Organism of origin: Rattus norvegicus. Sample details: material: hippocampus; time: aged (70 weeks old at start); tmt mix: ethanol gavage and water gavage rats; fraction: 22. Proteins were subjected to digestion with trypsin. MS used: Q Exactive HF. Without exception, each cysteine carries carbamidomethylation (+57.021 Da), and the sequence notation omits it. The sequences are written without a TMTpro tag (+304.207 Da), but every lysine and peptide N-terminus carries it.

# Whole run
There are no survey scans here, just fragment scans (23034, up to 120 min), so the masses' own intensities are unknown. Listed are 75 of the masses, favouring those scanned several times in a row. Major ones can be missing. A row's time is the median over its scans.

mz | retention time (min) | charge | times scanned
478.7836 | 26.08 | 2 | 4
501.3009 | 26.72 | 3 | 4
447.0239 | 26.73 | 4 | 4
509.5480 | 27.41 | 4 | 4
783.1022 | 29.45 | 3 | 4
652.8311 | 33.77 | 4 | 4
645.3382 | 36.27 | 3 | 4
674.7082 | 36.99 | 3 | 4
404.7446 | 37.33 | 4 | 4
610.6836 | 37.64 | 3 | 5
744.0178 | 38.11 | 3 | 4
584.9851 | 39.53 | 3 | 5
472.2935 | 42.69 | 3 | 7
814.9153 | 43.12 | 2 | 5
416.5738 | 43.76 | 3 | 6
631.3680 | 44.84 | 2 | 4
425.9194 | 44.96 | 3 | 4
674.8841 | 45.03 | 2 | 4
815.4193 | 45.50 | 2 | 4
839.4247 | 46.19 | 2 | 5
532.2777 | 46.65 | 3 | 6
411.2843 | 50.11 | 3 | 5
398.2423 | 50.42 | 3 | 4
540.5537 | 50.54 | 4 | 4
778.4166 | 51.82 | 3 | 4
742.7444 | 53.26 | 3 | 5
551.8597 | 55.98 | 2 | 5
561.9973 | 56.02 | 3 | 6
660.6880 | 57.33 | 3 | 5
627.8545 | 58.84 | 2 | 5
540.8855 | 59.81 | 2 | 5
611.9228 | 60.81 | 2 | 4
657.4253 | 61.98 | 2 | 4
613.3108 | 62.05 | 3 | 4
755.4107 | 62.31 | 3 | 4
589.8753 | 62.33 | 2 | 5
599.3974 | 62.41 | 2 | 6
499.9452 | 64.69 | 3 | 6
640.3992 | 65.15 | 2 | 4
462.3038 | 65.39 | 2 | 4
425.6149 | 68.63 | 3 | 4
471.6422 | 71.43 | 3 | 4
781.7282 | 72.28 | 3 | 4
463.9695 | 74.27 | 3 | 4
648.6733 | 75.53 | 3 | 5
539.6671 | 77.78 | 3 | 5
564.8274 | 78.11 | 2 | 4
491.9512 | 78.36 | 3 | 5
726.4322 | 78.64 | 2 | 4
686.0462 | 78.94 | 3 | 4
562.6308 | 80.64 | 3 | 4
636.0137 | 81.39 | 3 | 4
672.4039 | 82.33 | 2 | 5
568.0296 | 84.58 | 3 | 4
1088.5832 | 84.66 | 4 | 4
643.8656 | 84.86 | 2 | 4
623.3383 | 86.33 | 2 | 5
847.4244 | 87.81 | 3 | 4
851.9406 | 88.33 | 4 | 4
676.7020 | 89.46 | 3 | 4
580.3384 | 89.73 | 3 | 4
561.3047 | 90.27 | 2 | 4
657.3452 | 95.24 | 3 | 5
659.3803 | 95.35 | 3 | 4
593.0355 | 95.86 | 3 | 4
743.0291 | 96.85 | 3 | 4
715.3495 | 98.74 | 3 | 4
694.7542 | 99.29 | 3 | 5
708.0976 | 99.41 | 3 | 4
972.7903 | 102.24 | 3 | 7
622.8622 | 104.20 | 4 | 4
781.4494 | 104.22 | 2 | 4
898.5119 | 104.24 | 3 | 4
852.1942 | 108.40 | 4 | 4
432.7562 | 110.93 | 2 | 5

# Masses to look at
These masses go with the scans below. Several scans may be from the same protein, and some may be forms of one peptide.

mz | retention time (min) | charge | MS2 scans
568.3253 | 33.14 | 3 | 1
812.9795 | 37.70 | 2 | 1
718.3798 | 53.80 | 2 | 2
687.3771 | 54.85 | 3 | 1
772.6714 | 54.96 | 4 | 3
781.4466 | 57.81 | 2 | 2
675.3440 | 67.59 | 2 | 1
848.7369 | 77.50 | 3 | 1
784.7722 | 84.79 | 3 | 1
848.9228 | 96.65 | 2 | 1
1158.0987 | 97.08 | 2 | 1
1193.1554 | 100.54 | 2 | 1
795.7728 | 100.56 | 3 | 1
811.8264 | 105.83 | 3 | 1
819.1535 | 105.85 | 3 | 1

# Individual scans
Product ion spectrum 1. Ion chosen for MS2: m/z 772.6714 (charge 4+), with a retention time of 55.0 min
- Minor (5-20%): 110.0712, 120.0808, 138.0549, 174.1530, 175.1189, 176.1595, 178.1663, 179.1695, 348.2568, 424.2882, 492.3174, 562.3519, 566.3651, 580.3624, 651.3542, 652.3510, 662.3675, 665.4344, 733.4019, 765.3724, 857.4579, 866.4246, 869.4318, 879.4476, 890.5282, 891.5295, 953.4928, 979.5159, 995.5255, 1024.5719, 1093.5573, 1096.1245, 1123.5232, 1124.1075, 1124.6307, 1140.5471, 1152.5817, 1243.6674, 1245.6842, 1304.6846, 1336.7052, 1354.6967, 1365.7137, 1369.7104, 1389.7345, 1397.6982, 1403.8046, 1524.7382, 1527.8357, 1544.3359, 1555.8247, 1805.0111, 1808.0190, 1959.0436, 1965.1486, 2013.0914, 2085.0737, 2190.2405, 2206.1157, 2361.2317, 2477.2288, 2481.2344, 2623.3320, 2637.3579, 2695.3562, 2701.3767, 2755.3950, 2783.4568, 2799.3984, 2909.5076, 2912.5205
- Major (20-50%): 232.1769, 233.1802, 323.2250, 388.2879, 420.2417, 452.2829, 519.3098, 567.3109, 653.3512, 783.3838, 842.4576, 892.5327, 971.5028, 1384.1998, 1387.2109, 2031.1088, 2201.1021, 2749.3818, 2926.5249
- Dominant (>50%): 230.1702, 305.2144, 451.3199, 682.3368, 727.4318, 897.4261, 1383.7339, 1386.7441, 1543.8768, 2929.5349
Peak annotations:
m/z 451.3199: y1
m/z 580.3624: y2
m/z 727.4318: y3
m/z 842.4576: y4
m/z 971.5028: y5
m/z 1403.8046: y6
m/z 1965.1486: y8
m/z 1096.1245: y10^2+
m/z 452.2829: b1
m/z 567.3109: b2
m/z 682.3368: b3
m/z 783.3838: b4
m/z 897.4261: b5
m/z 1123.5232: b7
m/z 1555.8247: b8
m/z 2361.2317: b12
m/z 2637.3579: b14
m/z 562.3519: y2-H2O
m/z 953.4928: y5-H2O
m/z 765.3724: b4-H2O
m/z 424.2882: a1
m/z 869.4318: a5
m/z 1527.8357: a8
m/z 1544.3359: p^2+
m/z 120.0808: immonium F
m/z 305.2144: whole tag
First choice: FDDTNPEKEKEDFEK
Reliability: firm
Source protein: Bifunctional glutamate/proline--tRNA ligase (Eprs1, A0A8I6GJ92)

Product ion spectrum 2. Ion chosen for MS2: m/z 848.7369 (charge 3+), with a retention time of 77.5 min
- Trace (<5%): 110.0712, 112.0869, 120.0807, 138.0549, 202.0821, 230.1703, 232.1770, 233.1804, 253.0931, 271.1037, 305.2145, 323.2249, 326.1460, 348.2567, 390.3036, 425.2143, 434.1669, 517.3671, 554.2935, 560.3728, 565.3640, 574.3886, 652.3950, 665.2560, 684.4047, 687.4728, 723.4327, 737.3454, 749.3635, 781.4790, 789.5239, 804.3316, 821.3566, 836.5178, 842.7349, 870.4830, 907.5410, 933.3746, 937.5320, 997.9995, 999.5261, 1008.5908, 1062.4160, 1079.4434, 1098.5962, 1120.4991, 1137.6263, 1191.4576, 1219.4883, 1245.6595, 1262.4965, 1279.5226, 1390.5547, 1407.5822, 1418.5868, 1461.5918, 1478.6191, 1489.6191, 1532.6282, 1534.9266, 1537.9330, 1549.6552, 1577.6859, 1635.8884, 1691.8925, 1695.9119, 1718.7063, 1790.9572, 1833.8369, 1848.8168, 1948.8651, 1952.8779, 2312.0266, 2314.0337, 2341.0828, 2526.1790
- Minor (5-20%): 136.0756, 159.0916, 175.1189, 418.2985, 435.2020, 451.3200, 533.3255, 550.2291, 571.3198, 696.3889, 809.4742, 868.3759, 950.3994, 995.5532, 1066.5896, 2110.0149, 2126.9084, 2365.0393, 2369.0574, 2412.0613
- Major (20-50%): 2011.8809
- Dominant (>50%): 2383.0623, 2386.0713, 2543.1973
Peak annotations:
m/z 175.1189: y1
m/z 435.2020: y3
m/z 550.2291: y4
m/z 665.2560: y5
m/z 821.3566: y6
m/z 950.3994: y7
m/z 1079.4434: y8
m/z 1279.5226: y10
m/z 1407.5822: y11
m/z 1478.6191: y12
m/z 1549.6552: y13
m/z 868.3759: y14^2+
m/z 1848.8168: y15
m/z 2011.8809: y16
m/z 2126.9084: y17
m/z 418.2985: b1
m/z 533.3255: b2
m/z 696.3889: b3
m/z 809.4742: b4
m/z 995.5532: b5
m/z 1066.5896: b6
m/z 1137.6263: b7
m/z 997.9995: b14^2+
m/z 2110.0149: b15
m/z 804.3316: y6-NH3
m/z 933.3746: y7-NH3
m/z 1062.4160: y8-NH3
m/z 1191.4576: y9-NH3
m/z 1262.4965: y10-NH3
m/z 1390.5547: y11-NH3
m/z 1461.5918: y12-NH3
m/z 1532.6282: y13-NH3
m/z 1718.7063: y14-NH3
m/z 390.3036: a1
m/z 781.4790: a4
m/z 842.7349: p-H2O^3+
m/z 112.0869: immonium R-NH3
m/z 136.0756: immonium Y
m/z 159.0916: immonium W
m/z 305.2145: whole tag
First choice: LDYLWAAQAEEERDDMER
Reliability: firm
Source protein: Adenylate cyclase type 1 (Adcy1, A0ABK0LB28)

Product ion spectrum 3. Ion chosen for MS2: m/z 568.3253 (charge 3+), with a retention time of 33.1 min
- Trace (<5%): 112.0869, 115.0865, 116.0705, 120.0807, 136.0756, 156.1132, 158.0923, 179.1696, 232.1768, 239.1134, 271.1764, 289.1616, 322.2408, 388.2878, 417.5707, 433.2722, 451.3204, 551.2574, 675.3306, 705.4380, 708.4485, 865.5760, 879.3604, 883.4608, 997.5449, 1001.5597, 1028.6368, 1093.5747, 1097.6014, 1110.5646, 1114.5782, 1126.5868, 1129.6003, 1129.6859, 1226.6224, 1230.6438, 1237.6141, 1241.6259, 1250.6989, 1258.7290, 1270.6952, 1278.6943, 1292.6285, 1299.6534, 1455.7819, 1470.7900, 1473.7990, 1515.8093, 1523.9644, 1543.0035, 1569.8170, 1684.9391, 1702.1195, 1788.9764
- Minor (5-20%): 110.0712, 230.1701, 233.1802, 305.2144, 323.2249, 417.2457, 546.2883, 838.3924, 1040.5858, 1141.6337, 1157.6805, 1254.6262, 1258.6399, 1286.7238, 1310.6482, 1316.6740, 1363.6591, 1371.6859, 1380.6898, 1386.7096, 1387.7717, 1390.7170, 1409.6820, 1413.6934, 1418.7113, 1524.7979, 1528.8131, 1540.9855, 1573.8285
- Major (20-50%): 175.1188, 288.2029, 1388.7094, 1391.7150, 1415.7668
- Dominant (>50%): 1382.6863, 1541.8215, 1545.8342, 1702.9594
Peak annotations:
m/z 175.1188: y1
m/z 288.2029: y2
m/z 417.2457: y3
m/z 546.2883: y4
m/z 675.3306: y5
m/z 838.3924: y6
m/z 1270.6952: y7
m/z 433.2722: b1
m/z 865.5760: b2
m/z 1028.6368: b3
m/z 1157.6805: b4
m/z 1286.7238: b5
m/z 1415.7668: b6
m/z 158.0923: y1-NH3
m/z 271.1764: y2-NH3
m/z 1129.6859: a4
m/z 1258.7290: a5
m/z 1387.7717: a6
m/z 1702.9594: p
m/z 112.0869: immonium R-NH3
m/z 136.0756: immonium Y
m/z 305.2144: whole tag
First choice: QKYEEEIR
Reliability: firm
Source protein: Kinesin heavy chain isoform 5A (Kif5a, Q6QLM7)

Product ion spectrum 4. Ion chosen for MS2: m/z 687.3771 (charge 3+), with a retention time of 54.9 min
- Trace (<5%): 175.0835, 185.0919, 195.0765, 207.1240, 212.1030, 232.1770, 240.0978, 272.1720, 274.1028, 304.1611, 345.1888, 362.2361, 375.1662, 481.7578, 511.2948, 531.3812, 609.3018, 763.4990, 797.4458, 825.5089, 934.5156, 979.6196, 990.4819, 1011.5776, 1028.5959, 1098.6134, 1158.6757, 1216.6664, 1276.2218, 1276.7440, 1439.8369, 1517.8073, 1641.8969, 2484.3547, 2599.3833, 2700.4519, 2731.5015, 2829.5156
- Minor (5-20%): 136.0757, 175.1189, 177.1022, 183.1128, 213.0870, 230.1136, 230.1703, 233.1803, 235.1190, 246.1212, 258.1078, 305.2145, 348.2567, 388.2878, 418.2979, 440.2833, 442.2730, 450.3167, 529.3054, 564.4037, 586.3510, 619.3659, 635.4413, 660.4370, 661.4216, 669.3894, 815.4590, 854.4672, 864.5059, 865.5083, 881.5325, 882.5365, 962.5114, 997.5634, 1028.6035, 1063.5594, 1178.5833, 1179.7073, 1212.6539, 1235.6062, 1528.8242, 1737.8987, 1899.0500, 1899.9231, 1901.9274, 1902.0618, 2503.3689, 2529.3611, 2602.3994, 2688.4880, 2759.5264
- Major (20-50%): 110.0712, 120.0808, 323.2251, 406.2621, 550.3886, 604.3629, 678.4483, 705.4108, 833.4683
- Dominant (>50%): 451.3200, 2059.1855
Peak annotations:
m/z 451.3200: y1
m/z 550.3886: y2
m/z 678.4483: y3
m/z 825.5089: y4
m/z 882.5365: y5
m/z 997.5634: y6
m/z 1098.6134: y7
m/z 406.2621: b1
m/z 604.3629: b3
m/z 705.4108: b4
m/z 833.4683: b5
m/z 962.5114: b6
m/z 1063.5594: b7
m/z 1178.5833: b8
m/z 1235.6062: b9
m/z 660.4370: y3-H2O
m/z 661.4216: y3-NH3
m/z 865.5083: y5-NH3
m/z 586.3510: b3-H2O
m/z 815.4590: b5-H2O
m/z 934.5156: a6
m/z 212.1030: TQ-H2O internal
m/z 230.1136: TQ internal
m/z 240.0978: QE-H2O internal
m/z 258.1078: QE internal
m/z 274.1028: TDG internal
m/z 120.0808: immonium F
m/z 305.2145: whole tag
First choice: TPTTQETDGFQVK
Reliability: firm
Source protein: SWI/SNF related, matrix associated, actin dependent regulator of chromatin, subfamily d, member 3 (Smarcd3, A0A8I5ZQQ2)

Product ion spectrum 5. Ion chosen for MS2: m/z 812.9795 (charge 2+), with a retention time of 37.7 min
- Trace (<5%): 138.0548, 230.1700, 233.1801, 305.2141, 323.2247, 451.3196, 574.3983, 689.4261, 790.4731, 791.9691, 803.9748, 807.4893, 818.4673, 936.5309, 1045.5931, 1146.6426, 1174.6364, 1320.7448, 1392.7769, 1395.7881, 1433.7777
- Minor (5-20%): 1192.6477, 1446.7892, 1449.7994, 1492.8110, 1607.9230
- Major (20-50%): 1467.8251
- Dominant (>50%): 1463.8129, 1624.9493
Peak annotations:
m/z 451.3196: y1
m/z 807.4893: y4
m/z 936.5309: y5
m/z 574.3983: b2
m/z 689.4261: b3
m/z 818.4673: b4
m/z 1045.5931: b6
m/z 1174.6364: b7
m/z 790.4731: a4
m/z 1146.6426: a7
m/z 803.9748: p-H2O^2+
m/z 1624.9493: p
m/z 305.2141: whole tag
First choice: LRDEINEK
Reliability: good
Source protein: Kinesin heavy chain isoform 5A (Kif5a, Q6QLM7)

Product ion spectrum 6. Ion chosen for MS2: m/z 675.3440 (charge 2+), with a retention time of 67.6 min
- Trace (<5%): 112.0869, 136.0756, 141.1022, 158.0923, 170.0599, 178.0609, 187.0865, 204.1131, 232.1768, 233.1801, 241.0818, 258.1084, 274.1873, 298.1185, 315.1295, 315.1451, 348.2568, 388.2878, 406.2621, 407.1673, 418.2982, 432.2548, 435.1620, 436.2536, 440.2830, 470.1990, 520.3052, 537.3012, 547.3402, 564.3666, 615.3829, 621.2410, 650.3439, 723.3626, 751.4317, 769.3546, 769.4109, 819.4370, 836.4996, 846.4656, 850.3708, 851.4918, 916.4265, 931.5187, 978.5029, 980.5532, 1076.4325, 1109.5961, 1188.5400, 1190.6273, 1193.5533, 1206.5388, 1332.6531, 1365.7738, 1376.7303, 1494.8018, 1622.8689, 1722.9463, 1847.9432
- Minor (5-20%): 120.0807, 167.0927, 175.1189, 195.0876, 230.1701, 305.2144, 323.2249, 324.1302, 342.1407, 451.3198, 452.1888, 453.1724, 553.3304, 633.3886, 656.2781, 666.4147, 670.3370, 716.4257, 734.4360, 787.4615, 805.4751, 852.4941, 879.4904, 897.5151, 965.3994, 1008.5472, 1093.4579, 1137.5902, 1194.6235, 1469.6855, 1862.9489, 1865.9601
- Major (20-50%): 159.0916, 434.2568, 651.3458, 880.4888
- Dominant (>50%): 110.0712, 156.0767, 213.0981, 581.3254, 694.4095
Peak annotations:
m/z 156.0767: y1
m/z 213.0981: y2
m/z 342.1407: y3
m/z 470.1990: y4
m/z 656.2781: y5
m/z 916.4265: y7
m/z 434.2568: b1
m/z 581.3254: b2
m/z 694.4095: b3
m/z 880.4888: b4
m/z 1008.5472: b5
m/z 1137.5902: b6
m/z 195.0876: y2-H2O
m/z 324.1302: y3-H2O
m/z 452.1888: y4-H2O
m/z 453.1724: y4-NH3
m/z 406.2621: a1
m/z 553.3304: a2
m/z 666.4147: a3
m/z 852.4941: a4
m/z 980.5532: a5
m/z 1109.5961: a6
m/z 258.1084: QE internal
m/z 315.1295: QEG internal
m/z 315.1451: WQ internal
m/z 110.0712: immonium H
m/z 120.0807: immonium F
m/z 159.0916: immonium W
m/z 305.2144: whole tag
First choice: EFLWQEGH
Reliability: firm
Source protein: Bifunctional glutamate/proline--tRNA ligase (Eprs1, A0A8I6GJ92)

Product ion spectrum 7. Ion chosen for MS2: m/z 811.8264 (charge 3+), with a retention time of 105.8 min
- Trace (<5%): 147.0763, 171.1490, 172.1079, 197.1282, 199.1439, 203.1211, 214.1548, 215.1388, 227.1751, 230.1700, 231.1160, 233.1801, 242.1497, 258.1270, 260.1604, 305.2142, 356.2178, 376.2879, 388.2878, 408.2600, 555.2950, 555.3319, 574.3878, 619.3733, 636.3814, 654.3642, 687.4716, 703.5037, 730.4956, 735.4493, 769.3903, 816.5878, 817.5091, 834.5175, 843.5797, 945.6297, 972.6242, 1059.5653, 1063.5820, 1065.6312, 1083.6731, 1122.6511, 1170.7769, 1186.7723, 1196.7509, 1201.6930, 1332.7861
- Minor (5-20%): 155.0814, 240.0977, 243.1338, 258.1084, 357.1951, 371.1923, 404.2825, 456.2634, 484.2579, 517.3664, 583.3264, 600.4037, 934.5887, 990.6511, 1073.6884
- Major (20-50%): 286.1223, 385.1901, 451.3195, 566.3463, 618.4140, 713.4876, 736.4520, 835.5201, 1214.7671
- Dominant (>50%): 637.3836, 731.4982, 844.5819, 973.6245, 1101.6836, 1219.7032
Peak annotations:
m/z 451.3195: y1
m/z 566.3463: y2
m/z 637.3836: y3
m/z 736.4520: y4
m/z 835.5201: y5
m/z 934.5887: y6
m/z 1065.6312: y7
m/z 1122.6511: y8
m/z 1219.7032: y9
m/z 1332.7861: y10
m/z 404.2825: b1
m/z 517.3664: b2
m/z 618.4140: b3
m/z 731.4982: b4
m/z 844.5819: b5
m/z 973.6245: b6
m/z 1101.6836: b7
m/z 1214.7671: b8
m/z 619.3733: y3-H2O
m/z 817.5091: y5-H2O
m/z 1201.6930: y9-H2O
m/z 600.4037: b3-H2O
m/z 713.4876: b4-H2O
m/z 1083.6731: b7-H2O
m/z 1196.7509: b8-H2O
m/z 376.2879: a1
m/z 703.5037: a4
m/z 816.5878: a5
m/z 945.6297: a6
m/z 1073.6884: a7
m/z 1186.7723: a8
m/z 155.0814: PG internal
m/z 171.1490: VV-CO internal
m/z 197.1282: LT-H2O internal
m/z 199.1439: VV internal
m/z 203.1211: MV-CO internal
m/z 214.1548: QI-CO internal
m/z 215.1388: LT internal
m/z 227.1751: IL internal
m/z 231.1160: MV internal
m/z 240.0977: EQ-H2O internal
m/z 242.1497: QI internal
m/z 243.1338: LE internal
m/z 258.1084: EQ internal
m/z 286.1223: PGM internal
m/z 356.2178: ILE internal
m/z 371.1923: LEQ internal
m/z 385.1901: PGMV internal
m/z 484.2579: PGMVV internal
m/z 583.3264: PGMVVV internal
m/z 305.2142: whole tag
First choice: VLTILEQIPGMVVVADK
Reliability: firm
Source protein: Putative phospholipase B-like 2 (Plbd2, Q4QQW8)

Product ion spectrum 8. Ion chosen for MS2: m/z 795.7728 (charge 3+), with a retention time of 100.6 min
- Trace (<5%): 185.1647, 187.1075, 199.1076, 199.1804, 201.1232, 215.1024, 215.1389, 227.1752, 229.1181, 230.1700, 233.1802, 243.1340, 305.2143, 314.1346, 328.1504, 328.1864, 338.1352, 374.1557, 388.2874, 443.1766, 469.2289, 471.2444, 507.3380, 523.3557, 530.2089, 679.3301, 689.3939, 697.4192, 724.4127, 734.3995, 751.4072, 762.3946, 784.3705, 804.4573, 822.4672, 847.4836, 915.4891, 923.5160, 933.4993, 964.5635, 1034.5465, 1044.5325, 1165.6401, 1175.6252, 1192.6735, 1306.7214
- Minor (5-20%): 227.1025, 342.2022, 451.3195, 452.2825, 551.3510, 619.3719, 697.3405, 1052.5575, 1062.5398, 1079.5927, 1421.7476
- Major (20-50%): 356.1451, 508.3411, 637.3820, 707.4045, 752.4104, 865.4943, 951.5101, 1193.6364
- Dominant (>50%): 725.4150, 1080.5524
Peak annotations:
m/z 451.3195: y1
m/z 508.3411: y2
m/z 637.3820: y3
m/z 752.4104: y4
m/z 865.4943: y5
m/z 964.5635: y6
m/z 1079.5927: y7
m/z 1192.6735: y8
m/z 452.2825: b1
m/z 551.3510: b2
m/z 725.4150: b4
m/z 822.4672: b5
m/z 951.5101: b6
m/z 1080.5524: b7
m/z 1193.6364: b8
m/z 1306.7214: b9
m/z 1421.7476: b10
m/z 619.3719: y3-H2O
m/z 734.3995: y4-H2O
m/z 847.4836: y5-H2O
m/z 707.4045: b4-H2O
m/z 804.4573: b5-H2O
m/z 933.4993: b6-H2O
m/z 1062.5398: b7-H2O
m/z 1175.6252: b8-H2O
m/z 523.3557: a2
m/z 697.4192: a4
m/z 923.5160: a6
m/z 1052.5575: a7
m/z 1165.6401: a8
m/z 187.1075: VS internal
m/z 199.1076: PE-CO internal
m/z 199.1804: IL-CO internal
m/z 201.1232: LD-CO internal
m/z 215.1024: DV internal
m/z 215.1389: EI-CO internal
m/z 227.1025: PE internal
m/z 227.1752: IL internal
m/z 229.1181: LD internal
m/z 243.1340: EI internal
m/z 314.1346: SPE internal
m/z 328.1864: LDV internal
m/z 338.1352: PEE-H2O internal
m/z 342.2022: ILD internal
m/z 356.1451: PEE internal
m/z 443.1766: SPEE internal
m/z 469.2289: PEEI internal
m/z 471.2444: EILD internal
m/z 697.3405: PEEILD internal
m/z 305.2143: whole tag
First choice: FVSSPEEILDVIDEGK
Reliability: firm
Source protein: Kinesin heavy chain isoform 5A (Kif5a, Q6QLM7)

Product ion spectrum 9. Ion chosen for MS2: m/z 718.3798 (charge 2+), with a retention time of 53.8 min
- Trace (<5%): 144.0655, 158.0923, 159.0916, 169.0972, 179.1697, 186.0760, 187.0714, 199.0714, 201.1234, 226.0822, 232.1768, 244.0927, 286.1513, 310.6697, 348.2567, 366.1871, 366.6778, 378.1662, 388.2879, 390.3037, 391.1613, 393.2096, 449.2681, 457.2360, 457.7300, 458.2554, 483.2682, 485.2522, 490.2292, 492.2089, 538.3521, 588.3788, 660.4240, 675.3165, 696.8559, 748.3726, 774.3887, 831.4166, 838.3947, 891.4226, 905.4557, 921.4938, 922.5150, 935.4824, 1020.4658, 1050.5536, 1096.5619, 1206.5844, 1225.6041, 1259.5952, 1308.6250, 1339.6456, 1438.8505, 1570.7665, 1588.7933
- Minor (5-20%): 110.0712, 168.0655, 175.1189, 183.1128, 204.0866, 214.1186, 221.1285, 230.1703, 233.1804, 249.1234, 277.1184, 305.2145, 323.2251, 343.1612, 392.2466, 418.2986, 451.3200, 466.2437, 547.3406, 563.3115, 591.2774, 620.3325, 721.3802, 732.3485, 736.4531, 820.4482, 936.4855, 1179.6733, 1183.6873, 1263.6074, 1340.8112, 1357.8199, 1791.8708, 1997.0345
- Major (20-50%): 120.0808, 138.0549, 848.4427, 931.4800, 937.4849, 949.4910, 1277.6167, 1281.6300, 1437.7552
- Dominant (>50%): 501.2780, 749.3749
Peak annotations:
m/z 175.1189: y1
m/z 501.2780: y4
m/z 418.2986: b1
m/z 547.3406: b2
m/z 660.4240: b3
m/z 820.4482: b4
m/z 935.4824: b5
m/z 158.0923: y1-NH3
m/z 286.1513: y2-NH3
m/z 483.2682: y4-H2O
m/z 390.3037: a1
m/z 305.2145: whole tag
First choice: LELCDPTQR
Reliability: fair
Source protein: Solute carrier family 22 member 17 (Slc22a17, Q9P290), if the peptide is right

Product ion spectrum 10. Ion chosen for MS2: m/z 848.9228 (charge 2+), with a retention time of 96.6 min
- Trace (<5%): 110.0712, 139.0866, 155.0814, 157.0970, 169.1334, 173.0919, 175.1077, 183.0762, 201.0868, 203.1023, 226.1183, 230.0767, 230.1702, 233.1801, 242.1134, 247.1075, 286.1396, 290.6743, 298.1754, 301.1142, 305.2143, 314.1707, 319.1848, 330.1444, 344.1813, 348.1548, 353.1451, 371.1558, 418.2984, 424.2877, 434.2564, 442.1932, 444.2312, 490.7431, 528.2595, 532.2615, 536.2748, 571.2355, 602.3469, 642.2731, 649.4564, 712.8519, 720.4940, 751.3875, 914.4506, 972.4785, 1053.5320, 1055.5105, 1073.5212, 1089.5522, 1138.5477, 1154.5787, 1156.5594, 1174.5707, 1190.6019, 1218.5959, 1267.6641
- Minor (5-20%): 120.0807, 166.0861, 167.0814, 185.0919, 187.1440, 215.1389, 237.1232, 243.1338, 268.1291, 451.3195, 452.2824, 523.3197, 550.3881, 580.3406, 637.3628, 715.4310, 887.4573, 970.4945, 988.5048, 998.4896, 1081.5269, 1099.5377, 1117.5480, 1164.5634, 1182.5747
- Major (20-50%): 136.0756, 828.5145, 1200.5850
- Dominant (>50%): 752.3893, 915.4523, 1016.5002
Peak annotations:
m/z 166.0861: y1
m/z 237.1232: y2
m/z 452.2824: b1
m/z 523.3197: b2
m/z 580.3406: b3
m/z 637.3628: b4
m/z 752.3893: b5
m/z 915.4523: b6
m/z 1016.5002: b7
m/z 1117.5480: b8
m/z 1218.5959: b9
m/z 348.1548: y3-H2O
m/z 998.4896: b7-H2O
m/z 1099.5377: b8-H2O
m/z 1200.5850: b9-H2O
m/z 424.2877: a1
m/z 887.4573: a6
m/z 988.5048: a7
m/z 1089.5522: a8
m/z 1190.6019: a9
m/z 173.0919: EA-CO internal
m/z 175.1077: TT-CO internal
m/z 183.0762: EA-H2O internal
m/z 185.0919: TT-H2O internal
m/z 187.1440: TL-CO internal
m/z 201.0868: EA internal
m/z 203.1023: TT internal
m/z 215.1389: TL internal
m/z 230.0767: GGD internal
m/z 243.1338: LE internal
m/z 301.1142: AGGD internal
m/z 314.1707: LEA internal
m/z 344.1813: TLE internal
m/z 120.0807: immonium F
m/z 136.0756: immonium Y
m/z 305.2143: whole tag
First choice: FAGGDYTTTLEAF
Reliability: firm
Source protein: Bifunctional glutamate/proline--tRNA ligase (Eprs1, A0A8I6GJ92)

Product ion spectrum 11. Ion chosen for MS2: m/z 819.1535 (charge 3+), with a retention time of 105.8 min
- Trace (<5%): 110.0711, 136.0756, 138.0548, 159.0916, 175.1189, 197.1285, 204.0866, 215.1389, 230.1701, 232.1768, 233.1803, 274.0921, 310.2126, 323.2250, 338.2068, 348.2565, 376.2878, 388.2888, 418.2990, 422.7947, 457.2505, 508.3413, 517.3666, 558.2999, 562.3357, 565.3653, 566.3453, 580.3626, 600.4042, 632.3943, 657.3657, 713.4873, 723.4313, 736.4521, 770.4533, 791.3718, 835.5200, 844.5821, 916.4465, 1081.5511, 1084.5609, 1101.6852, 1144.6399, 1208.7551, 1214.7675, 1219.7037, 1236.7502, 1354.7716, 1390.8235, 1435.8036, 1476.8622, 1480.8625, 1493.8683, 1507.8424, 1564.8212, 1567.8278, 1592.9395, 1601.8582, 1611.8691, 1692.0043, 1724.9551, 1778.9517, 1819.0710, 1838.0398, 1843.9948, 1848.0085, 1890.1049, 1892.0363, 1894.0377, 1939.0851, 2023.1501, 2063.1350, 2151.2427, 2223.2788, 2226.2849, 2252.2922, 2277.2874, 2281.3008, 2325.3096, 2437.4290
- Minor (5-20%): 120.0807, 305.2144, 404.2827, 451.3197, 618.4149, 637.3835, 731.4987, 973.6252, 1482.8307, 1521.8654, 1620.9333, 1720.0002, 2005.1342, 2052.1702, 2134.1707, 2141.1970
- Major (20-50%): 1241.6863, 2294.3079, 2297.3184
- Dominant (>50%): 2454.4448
Peak annotations: no assignments
First choice: none found

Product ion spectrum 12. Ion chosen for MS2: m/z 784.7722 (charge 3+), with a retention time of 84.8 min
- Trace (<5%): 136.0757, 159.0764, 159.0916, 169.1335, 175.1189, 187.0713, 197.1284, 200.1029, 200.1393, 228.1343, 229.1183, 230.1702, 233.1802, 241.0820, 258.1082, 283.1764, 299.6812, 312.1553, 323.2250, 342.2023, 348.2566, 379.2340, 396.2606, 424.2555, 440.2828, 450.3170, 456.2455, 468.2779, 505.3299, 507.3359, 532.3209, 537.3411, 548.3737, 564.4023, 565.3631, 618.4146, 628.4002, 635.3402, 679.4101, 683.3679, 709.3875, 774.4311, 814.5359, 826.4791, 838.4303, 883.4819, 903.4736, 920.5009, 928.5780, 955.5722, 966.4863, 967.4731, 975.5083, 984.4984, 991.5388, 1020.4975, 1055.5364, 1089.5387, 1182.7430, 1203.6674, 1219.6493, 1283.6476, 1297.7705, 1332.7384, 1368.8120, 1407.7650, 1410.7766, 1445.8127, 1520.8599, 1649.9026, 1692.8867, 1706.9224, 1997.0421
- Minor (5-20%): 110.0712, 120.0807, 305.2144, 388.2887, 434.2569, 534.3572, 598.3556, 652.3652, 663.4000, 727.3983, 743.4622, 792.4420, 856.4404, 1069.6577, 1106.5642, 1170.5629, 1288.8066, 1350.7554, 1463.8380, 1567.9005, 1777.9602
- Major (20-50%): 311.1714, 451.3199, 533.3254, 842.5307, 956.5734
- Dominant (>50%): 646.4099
Peak annotations:
m/z 451.3199: y1
m/z 598.3556: y2
m/z 299.6812: y2^2+
m/z 727.3983: y3
m/z 856.4404: y4
m/z 984.4984: y5
m/z 1055.5364: y6
m/z 1170.5629: y7
m/z 1283.6476: y8
m/z 434.2569: b1
m/z 533.3254: b2
m/z 646.4099: b3
m/z 743.4622: b4
m/z 842.5307: b5
m/z 956.5734: b6
m/z 1069.6577: b7
m/z 1182.7430: b8
m/z 1297.7705: b9
m/z 1368.8120: b10
m/z 534.3572: y2-CH4SO
m/z 663.4000: y3-CH4SO
m/z 709.3875: y3-H2O
m/z 792.4420: y4-CH4SO
m/z 838.4303: y4-H2O
m/z 920.5009: y5-CH4SO
m/z 966.4863: y5-H2O
m/z 967.4731: y5-NH3
m/z 991.5388: y6-CH4SO
m/z 1106.5642: y7-CH4SO
m/z 1219.6493: y8-CH4SO
m/z 1332.7384: y9-CH4SO
m/z 628.4002: b3-H2O
m/z 505.3299: a2
m/z 618.4146: a3
m/z 814.5359: a5
m/z 928.5780: a6
m/z 159.0764: DA-CO internal
m/z 169.1335: PV-CO internal
m/z 187.0713: DA internal
m/z 197.1284: PV internal
m/z 200.1029: AQ internal
m/z 200.1393: NI-CO internal
m/z 228.1343: NI internal
m/z 229.1183: LD internal
m/z 258.1082: QE internal
m/z 311.1714: PVN internal
m/z 342.2023: ILD internal
m/z 424.2555: IPVN internal
m/z 456.2455: NILD internal
m/z 537.3411: PVNIL internal
m/z 652.3652: PVNILD internal
m/z 305.2144: whole tag
First choice: EVIPVNILDAQEEM(ox)K
Reliability: firm
Source protein: Bifunctional glutamate/proline--tRNA ligase (Eprs1, A0A8I6GJ92)

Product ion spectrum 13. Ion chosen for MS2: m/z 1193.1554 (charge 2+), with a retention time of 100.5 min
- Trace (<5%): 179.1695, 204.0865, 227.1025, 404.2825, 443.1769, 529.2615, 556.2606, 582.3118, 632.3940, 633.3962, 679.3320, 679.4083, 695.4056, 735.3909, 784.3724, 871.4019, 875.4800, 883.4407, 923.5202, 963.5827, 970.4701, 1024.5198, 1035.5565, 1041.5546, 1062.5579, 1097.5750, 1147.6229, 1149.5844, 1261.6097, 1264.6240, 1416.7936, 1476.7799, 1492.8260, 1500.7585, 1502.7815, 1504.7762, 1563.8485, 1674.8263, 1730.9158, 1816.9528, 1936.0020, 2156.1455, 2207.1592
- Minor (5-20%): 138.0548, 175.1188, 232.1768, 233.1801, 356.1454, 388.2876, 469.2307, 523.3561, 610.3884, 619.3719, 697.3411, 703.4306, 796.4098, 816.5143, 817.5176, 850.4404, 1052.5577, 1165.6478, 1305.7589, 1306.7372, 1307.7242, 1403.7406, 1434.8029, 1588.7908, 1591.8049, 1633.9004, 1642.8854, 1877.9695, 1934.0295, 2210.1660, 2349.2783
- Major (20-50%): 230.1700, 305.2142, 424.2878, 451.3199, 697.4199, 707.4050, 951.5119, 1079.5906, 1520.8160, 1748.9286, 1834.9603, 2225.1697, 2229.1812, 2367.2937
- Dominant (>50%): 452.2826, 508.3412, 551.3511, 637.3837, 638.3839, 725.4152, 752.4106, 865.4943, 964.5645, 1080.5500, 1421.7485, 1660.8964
The same neutral mass as scan 8, at another charge and at about the same time. Shared peaks include that scan's b10, y1, y2, y3, y4, y5, y6 and y7.
Peak annotations:
m/z 451.3199: y1
m/z 508.3412: y2
m/z 637.3837: y3
m/z 752.4106: y4
m/z 865.4943: y5
m/z 964.5645: y6
m/z 1079.5906: y7
m/z 1305.7589: y9
m/z 1434.8029: y10
m/z 1563.8485: y11
m/z 1660.8964: y12
m/z 1834.9603: y14
m/z 1934.0295: y15
m/z 452.2826: b1
m/z 551.3511: b2
m/z 638.3839: b3
m/z 725.4152: b4
m/z 951.5119: b6
m/z 1080.5500: b7
m/z 1421.7485: b10
m/z 1520.8160: b11
m/z 1633.9004: b12
m/z 1748.9286: b13
m/z 1877.9695: b14
m/z 619.3719: y3-H2O
m/z 735.3909: y4-NH3
m/z 1416.7936: y10-H2O
m/z 1642.8854: y12-H2O
m/z 1816.9528: y14-H2O
m/z 707.4050: b4-H2O
m/z 1403.7406: b10-H2O
m/z 1730.9158: b13-H2O
m/z 424.2878: a1
m/z 523.3561: a2
m/z 610.3884: a3
m/z 697.4199: a4
m/z 923.5202: a6
m/z 1052.5577: a7
m/z 1492.8260: a11
m/z 227.1025: PE internal
m/z 356.1454: PEE internal
m/z 443.1769: SPEE internal
m/z 469.2307: PEEI internal
m/z 582.3118: PEEIL internal
m/z 697.3411: PEEILD internal
m/z 305.2142: whole tag
First choice: FVSSPEEILDVIDEGK
Reliability: firm
Source protein: Kinesin heavy chain isoform 5A (Kif5a, Q6QLM7)

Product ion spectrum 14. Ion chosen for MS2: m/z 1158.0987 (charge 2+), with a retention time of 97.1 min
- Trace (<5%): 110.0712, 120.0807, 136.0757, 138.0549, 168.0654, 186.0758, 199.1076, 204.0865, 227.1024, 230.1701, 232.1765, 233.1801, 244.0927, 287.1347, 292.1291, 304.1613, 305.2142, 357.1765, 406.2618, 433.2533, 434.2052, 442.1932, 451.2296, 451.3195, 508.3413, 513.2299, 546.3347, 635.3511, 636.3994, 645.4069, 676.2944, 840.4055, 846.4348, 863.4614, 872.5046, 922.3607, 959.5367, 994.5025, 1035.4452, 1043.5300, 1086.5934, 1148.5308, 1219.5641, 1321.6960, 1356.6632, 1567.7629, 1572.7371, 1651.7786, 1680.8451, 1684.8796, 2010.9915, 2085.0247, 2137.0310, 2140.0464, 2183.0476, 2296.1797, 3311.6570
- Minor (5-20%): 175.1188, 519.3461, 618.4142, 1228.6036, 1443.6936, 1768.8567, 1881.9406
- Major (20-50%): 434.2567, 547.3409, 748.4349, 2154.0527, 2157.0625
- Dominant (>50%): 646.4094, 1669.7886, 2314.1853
Peak annotations:
m/z 175.1188: y1
m/z 304.1613: y2
m/z 451.2296: y3
m/z 635.3511: y5
m/z 748.4349: y6
m/z 863.4614: y7
m/z 994.5025: y8
m/z 1228.6036: y10
m/z 1356.6632: y11
m/z 1443.6936: y12
m/z 1572.7371: y13
m/z 1669.7886: y14
m/z 1768.8567: y15
m/z 1881.9406: y16
m/z 434.2567: b1
m/z 547.3409: b2
m/z 646.4094: b3
m/z 872.5046: b5
m/z 959.5367: b6
m/z 1321.6960: b9
m/z 1567.7629: b11
m/z 1680.8451: b12
m/z 287.1347: y2-NH3
m/z 434.2052: y3-NH3
m/z 846.4348: y7-NH3
m/z 1651.7786: y14-H2O
m/z 406.2618: a1
m/z 519.3461: a2
m/z 618.4142: a3
m/z 199.1076: PE-CO internal
m/z 227.1024: PE internal
m/z 442.1932: PESQ internal
m/z 513.2299: PESQA internal
m/z 676.2944: PESQAY internal
m/z 120.0807: immonium F
m/z 136.0757: immonium Y
m/z 305.2142: whole tag
First choice: ELVPESQAYMDLLAFER
Reliability: firm
Source protein: SWI/SNF related, matrix associated, actin dependent regulator of chromatin, subfamily d, member 3 (Smarcd3, A0A8I5ZQQ2)

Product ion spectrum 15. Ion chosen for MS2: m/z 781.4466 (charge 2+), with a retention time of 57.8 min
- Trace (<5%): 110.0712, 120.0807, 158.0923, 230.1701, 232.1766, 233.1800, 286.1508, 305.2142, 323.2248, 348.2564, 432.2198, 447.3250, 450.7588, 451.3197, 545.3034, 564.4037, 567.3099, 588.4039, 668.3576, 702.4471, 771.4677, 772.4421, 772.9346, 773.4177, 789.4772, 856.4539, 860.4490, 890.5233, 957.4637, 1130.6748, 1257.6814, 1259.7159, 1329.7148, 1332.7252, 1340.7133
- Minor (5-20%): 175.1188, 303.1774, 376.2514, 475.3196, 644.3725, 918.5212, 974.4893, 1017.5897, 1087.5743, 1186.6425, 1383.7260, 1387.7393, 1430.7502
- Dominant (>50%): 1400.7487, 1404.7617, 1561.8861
Peak annotations:
m/z 175.1188: y1
m/z 303.1774: y2
m/z 432.2198: y3
m/z 545.3034: y4
m/z 644.3725: y5
m/z 773.4177: y6
m/z 860.4490: y7
m/z 974.4893: y8
m/z 1087.5743: y9
m/z 1186.6425: y10
m/z 376.2514: b1
m/z 475.3196: b2
m/z 588.4039: b3
m/z 702.4471: b4
m/z 789.4772: b5
m/z 918.5212: b6
m/z 1017.5897: b7
m/z 1130.6748: b8
m/z 1259.7159: b9
m/z 158.0923: y1-NH3
m/z 286.1508: y2-NH3
m/z 957.4637: y8-NH3
m/z 771.4677: b5-H2O
m/z 348.2564: a1
m/z 447.3250: a2
m/z 890.5233: a6
m/z 772.4421: p-H2O^2+
m/z 772.9346: p-NH3^2+
m/z 1561.8861: p
m/z 305.2142: whole tag
First choice: AVLNSEVLEQR
Reliability: firm
Source protein: Shootin-1 (Shtn1, A0MZ67)

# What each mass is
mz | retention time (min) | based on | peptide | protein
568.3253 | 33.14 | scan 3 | QKYEEEIR | Kif5a
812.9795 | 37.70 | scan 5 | LRDEINEK | Kif5a
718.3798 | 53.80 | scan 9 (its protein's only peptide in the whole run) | LELCDPTQR (uncertain) | Slc22a17, if the peptide is right (rests on one peptide)
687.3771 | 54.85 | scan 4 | TPTTQETDGFQVK | Smarcd3
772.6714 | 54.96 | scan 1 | FDDTNPEKEKEDFEK | Eprs1
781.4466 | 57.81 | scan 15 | AVLNSEVLEQR | Shtn1
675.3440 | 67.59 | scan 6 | EFLWQEGH | Eprs1
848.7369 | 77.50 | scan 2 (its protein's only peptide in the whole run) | LDYLWAAQAEEERDDMER | Adcy1 (rests on one peptide)
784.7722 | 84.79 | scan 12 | EVIPVNILDAQEEM(ox)K | Eprs1
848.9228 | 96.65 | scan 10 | FAGGDYTTTLEAF | Eprs1
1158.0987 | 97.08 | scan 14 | ELVPESQAYMDLLAFER | Smarcd3
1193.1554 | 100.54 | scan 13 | FVSSPEEILDVIDEGK | Kif5a
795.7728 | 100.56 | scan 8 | FVSSPEEILDVIDEGK | Kif5a
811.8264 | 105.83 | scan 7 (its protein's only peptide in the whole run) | VLTILEQIPGMVVVADK | Plbd2 (rests on one peptide)
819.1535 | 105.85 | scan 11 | unknown | -

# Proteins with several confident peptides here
- Scans 1, 6, 10 and 12: 4 peptides of Bifunctional glutamate/proline--tRNA ligase (Eprs1, A0A8I6GJ92). These scans cover residues 236-250, 521-535, 1173-1180 and 1223-1235 of its 1519 residues.
- Scans 3, 5, 8 and 13: 3 peptides of Kinesin heavy chain isoform 5A (Kif5a, Q6QLM7). These scans cover residues 173-188, 415-422 and 717-724 of its 1027 residues.
- Scans 4 and 14: 2 peptides of SWI/SNF related, matrix associated, actin dependent regulator of chromatin, subfamily d, member 3 (Smarcd3, A0A8I5ZQQ2). These scans cover residues 114-130 and 241-253 of its 495 residues.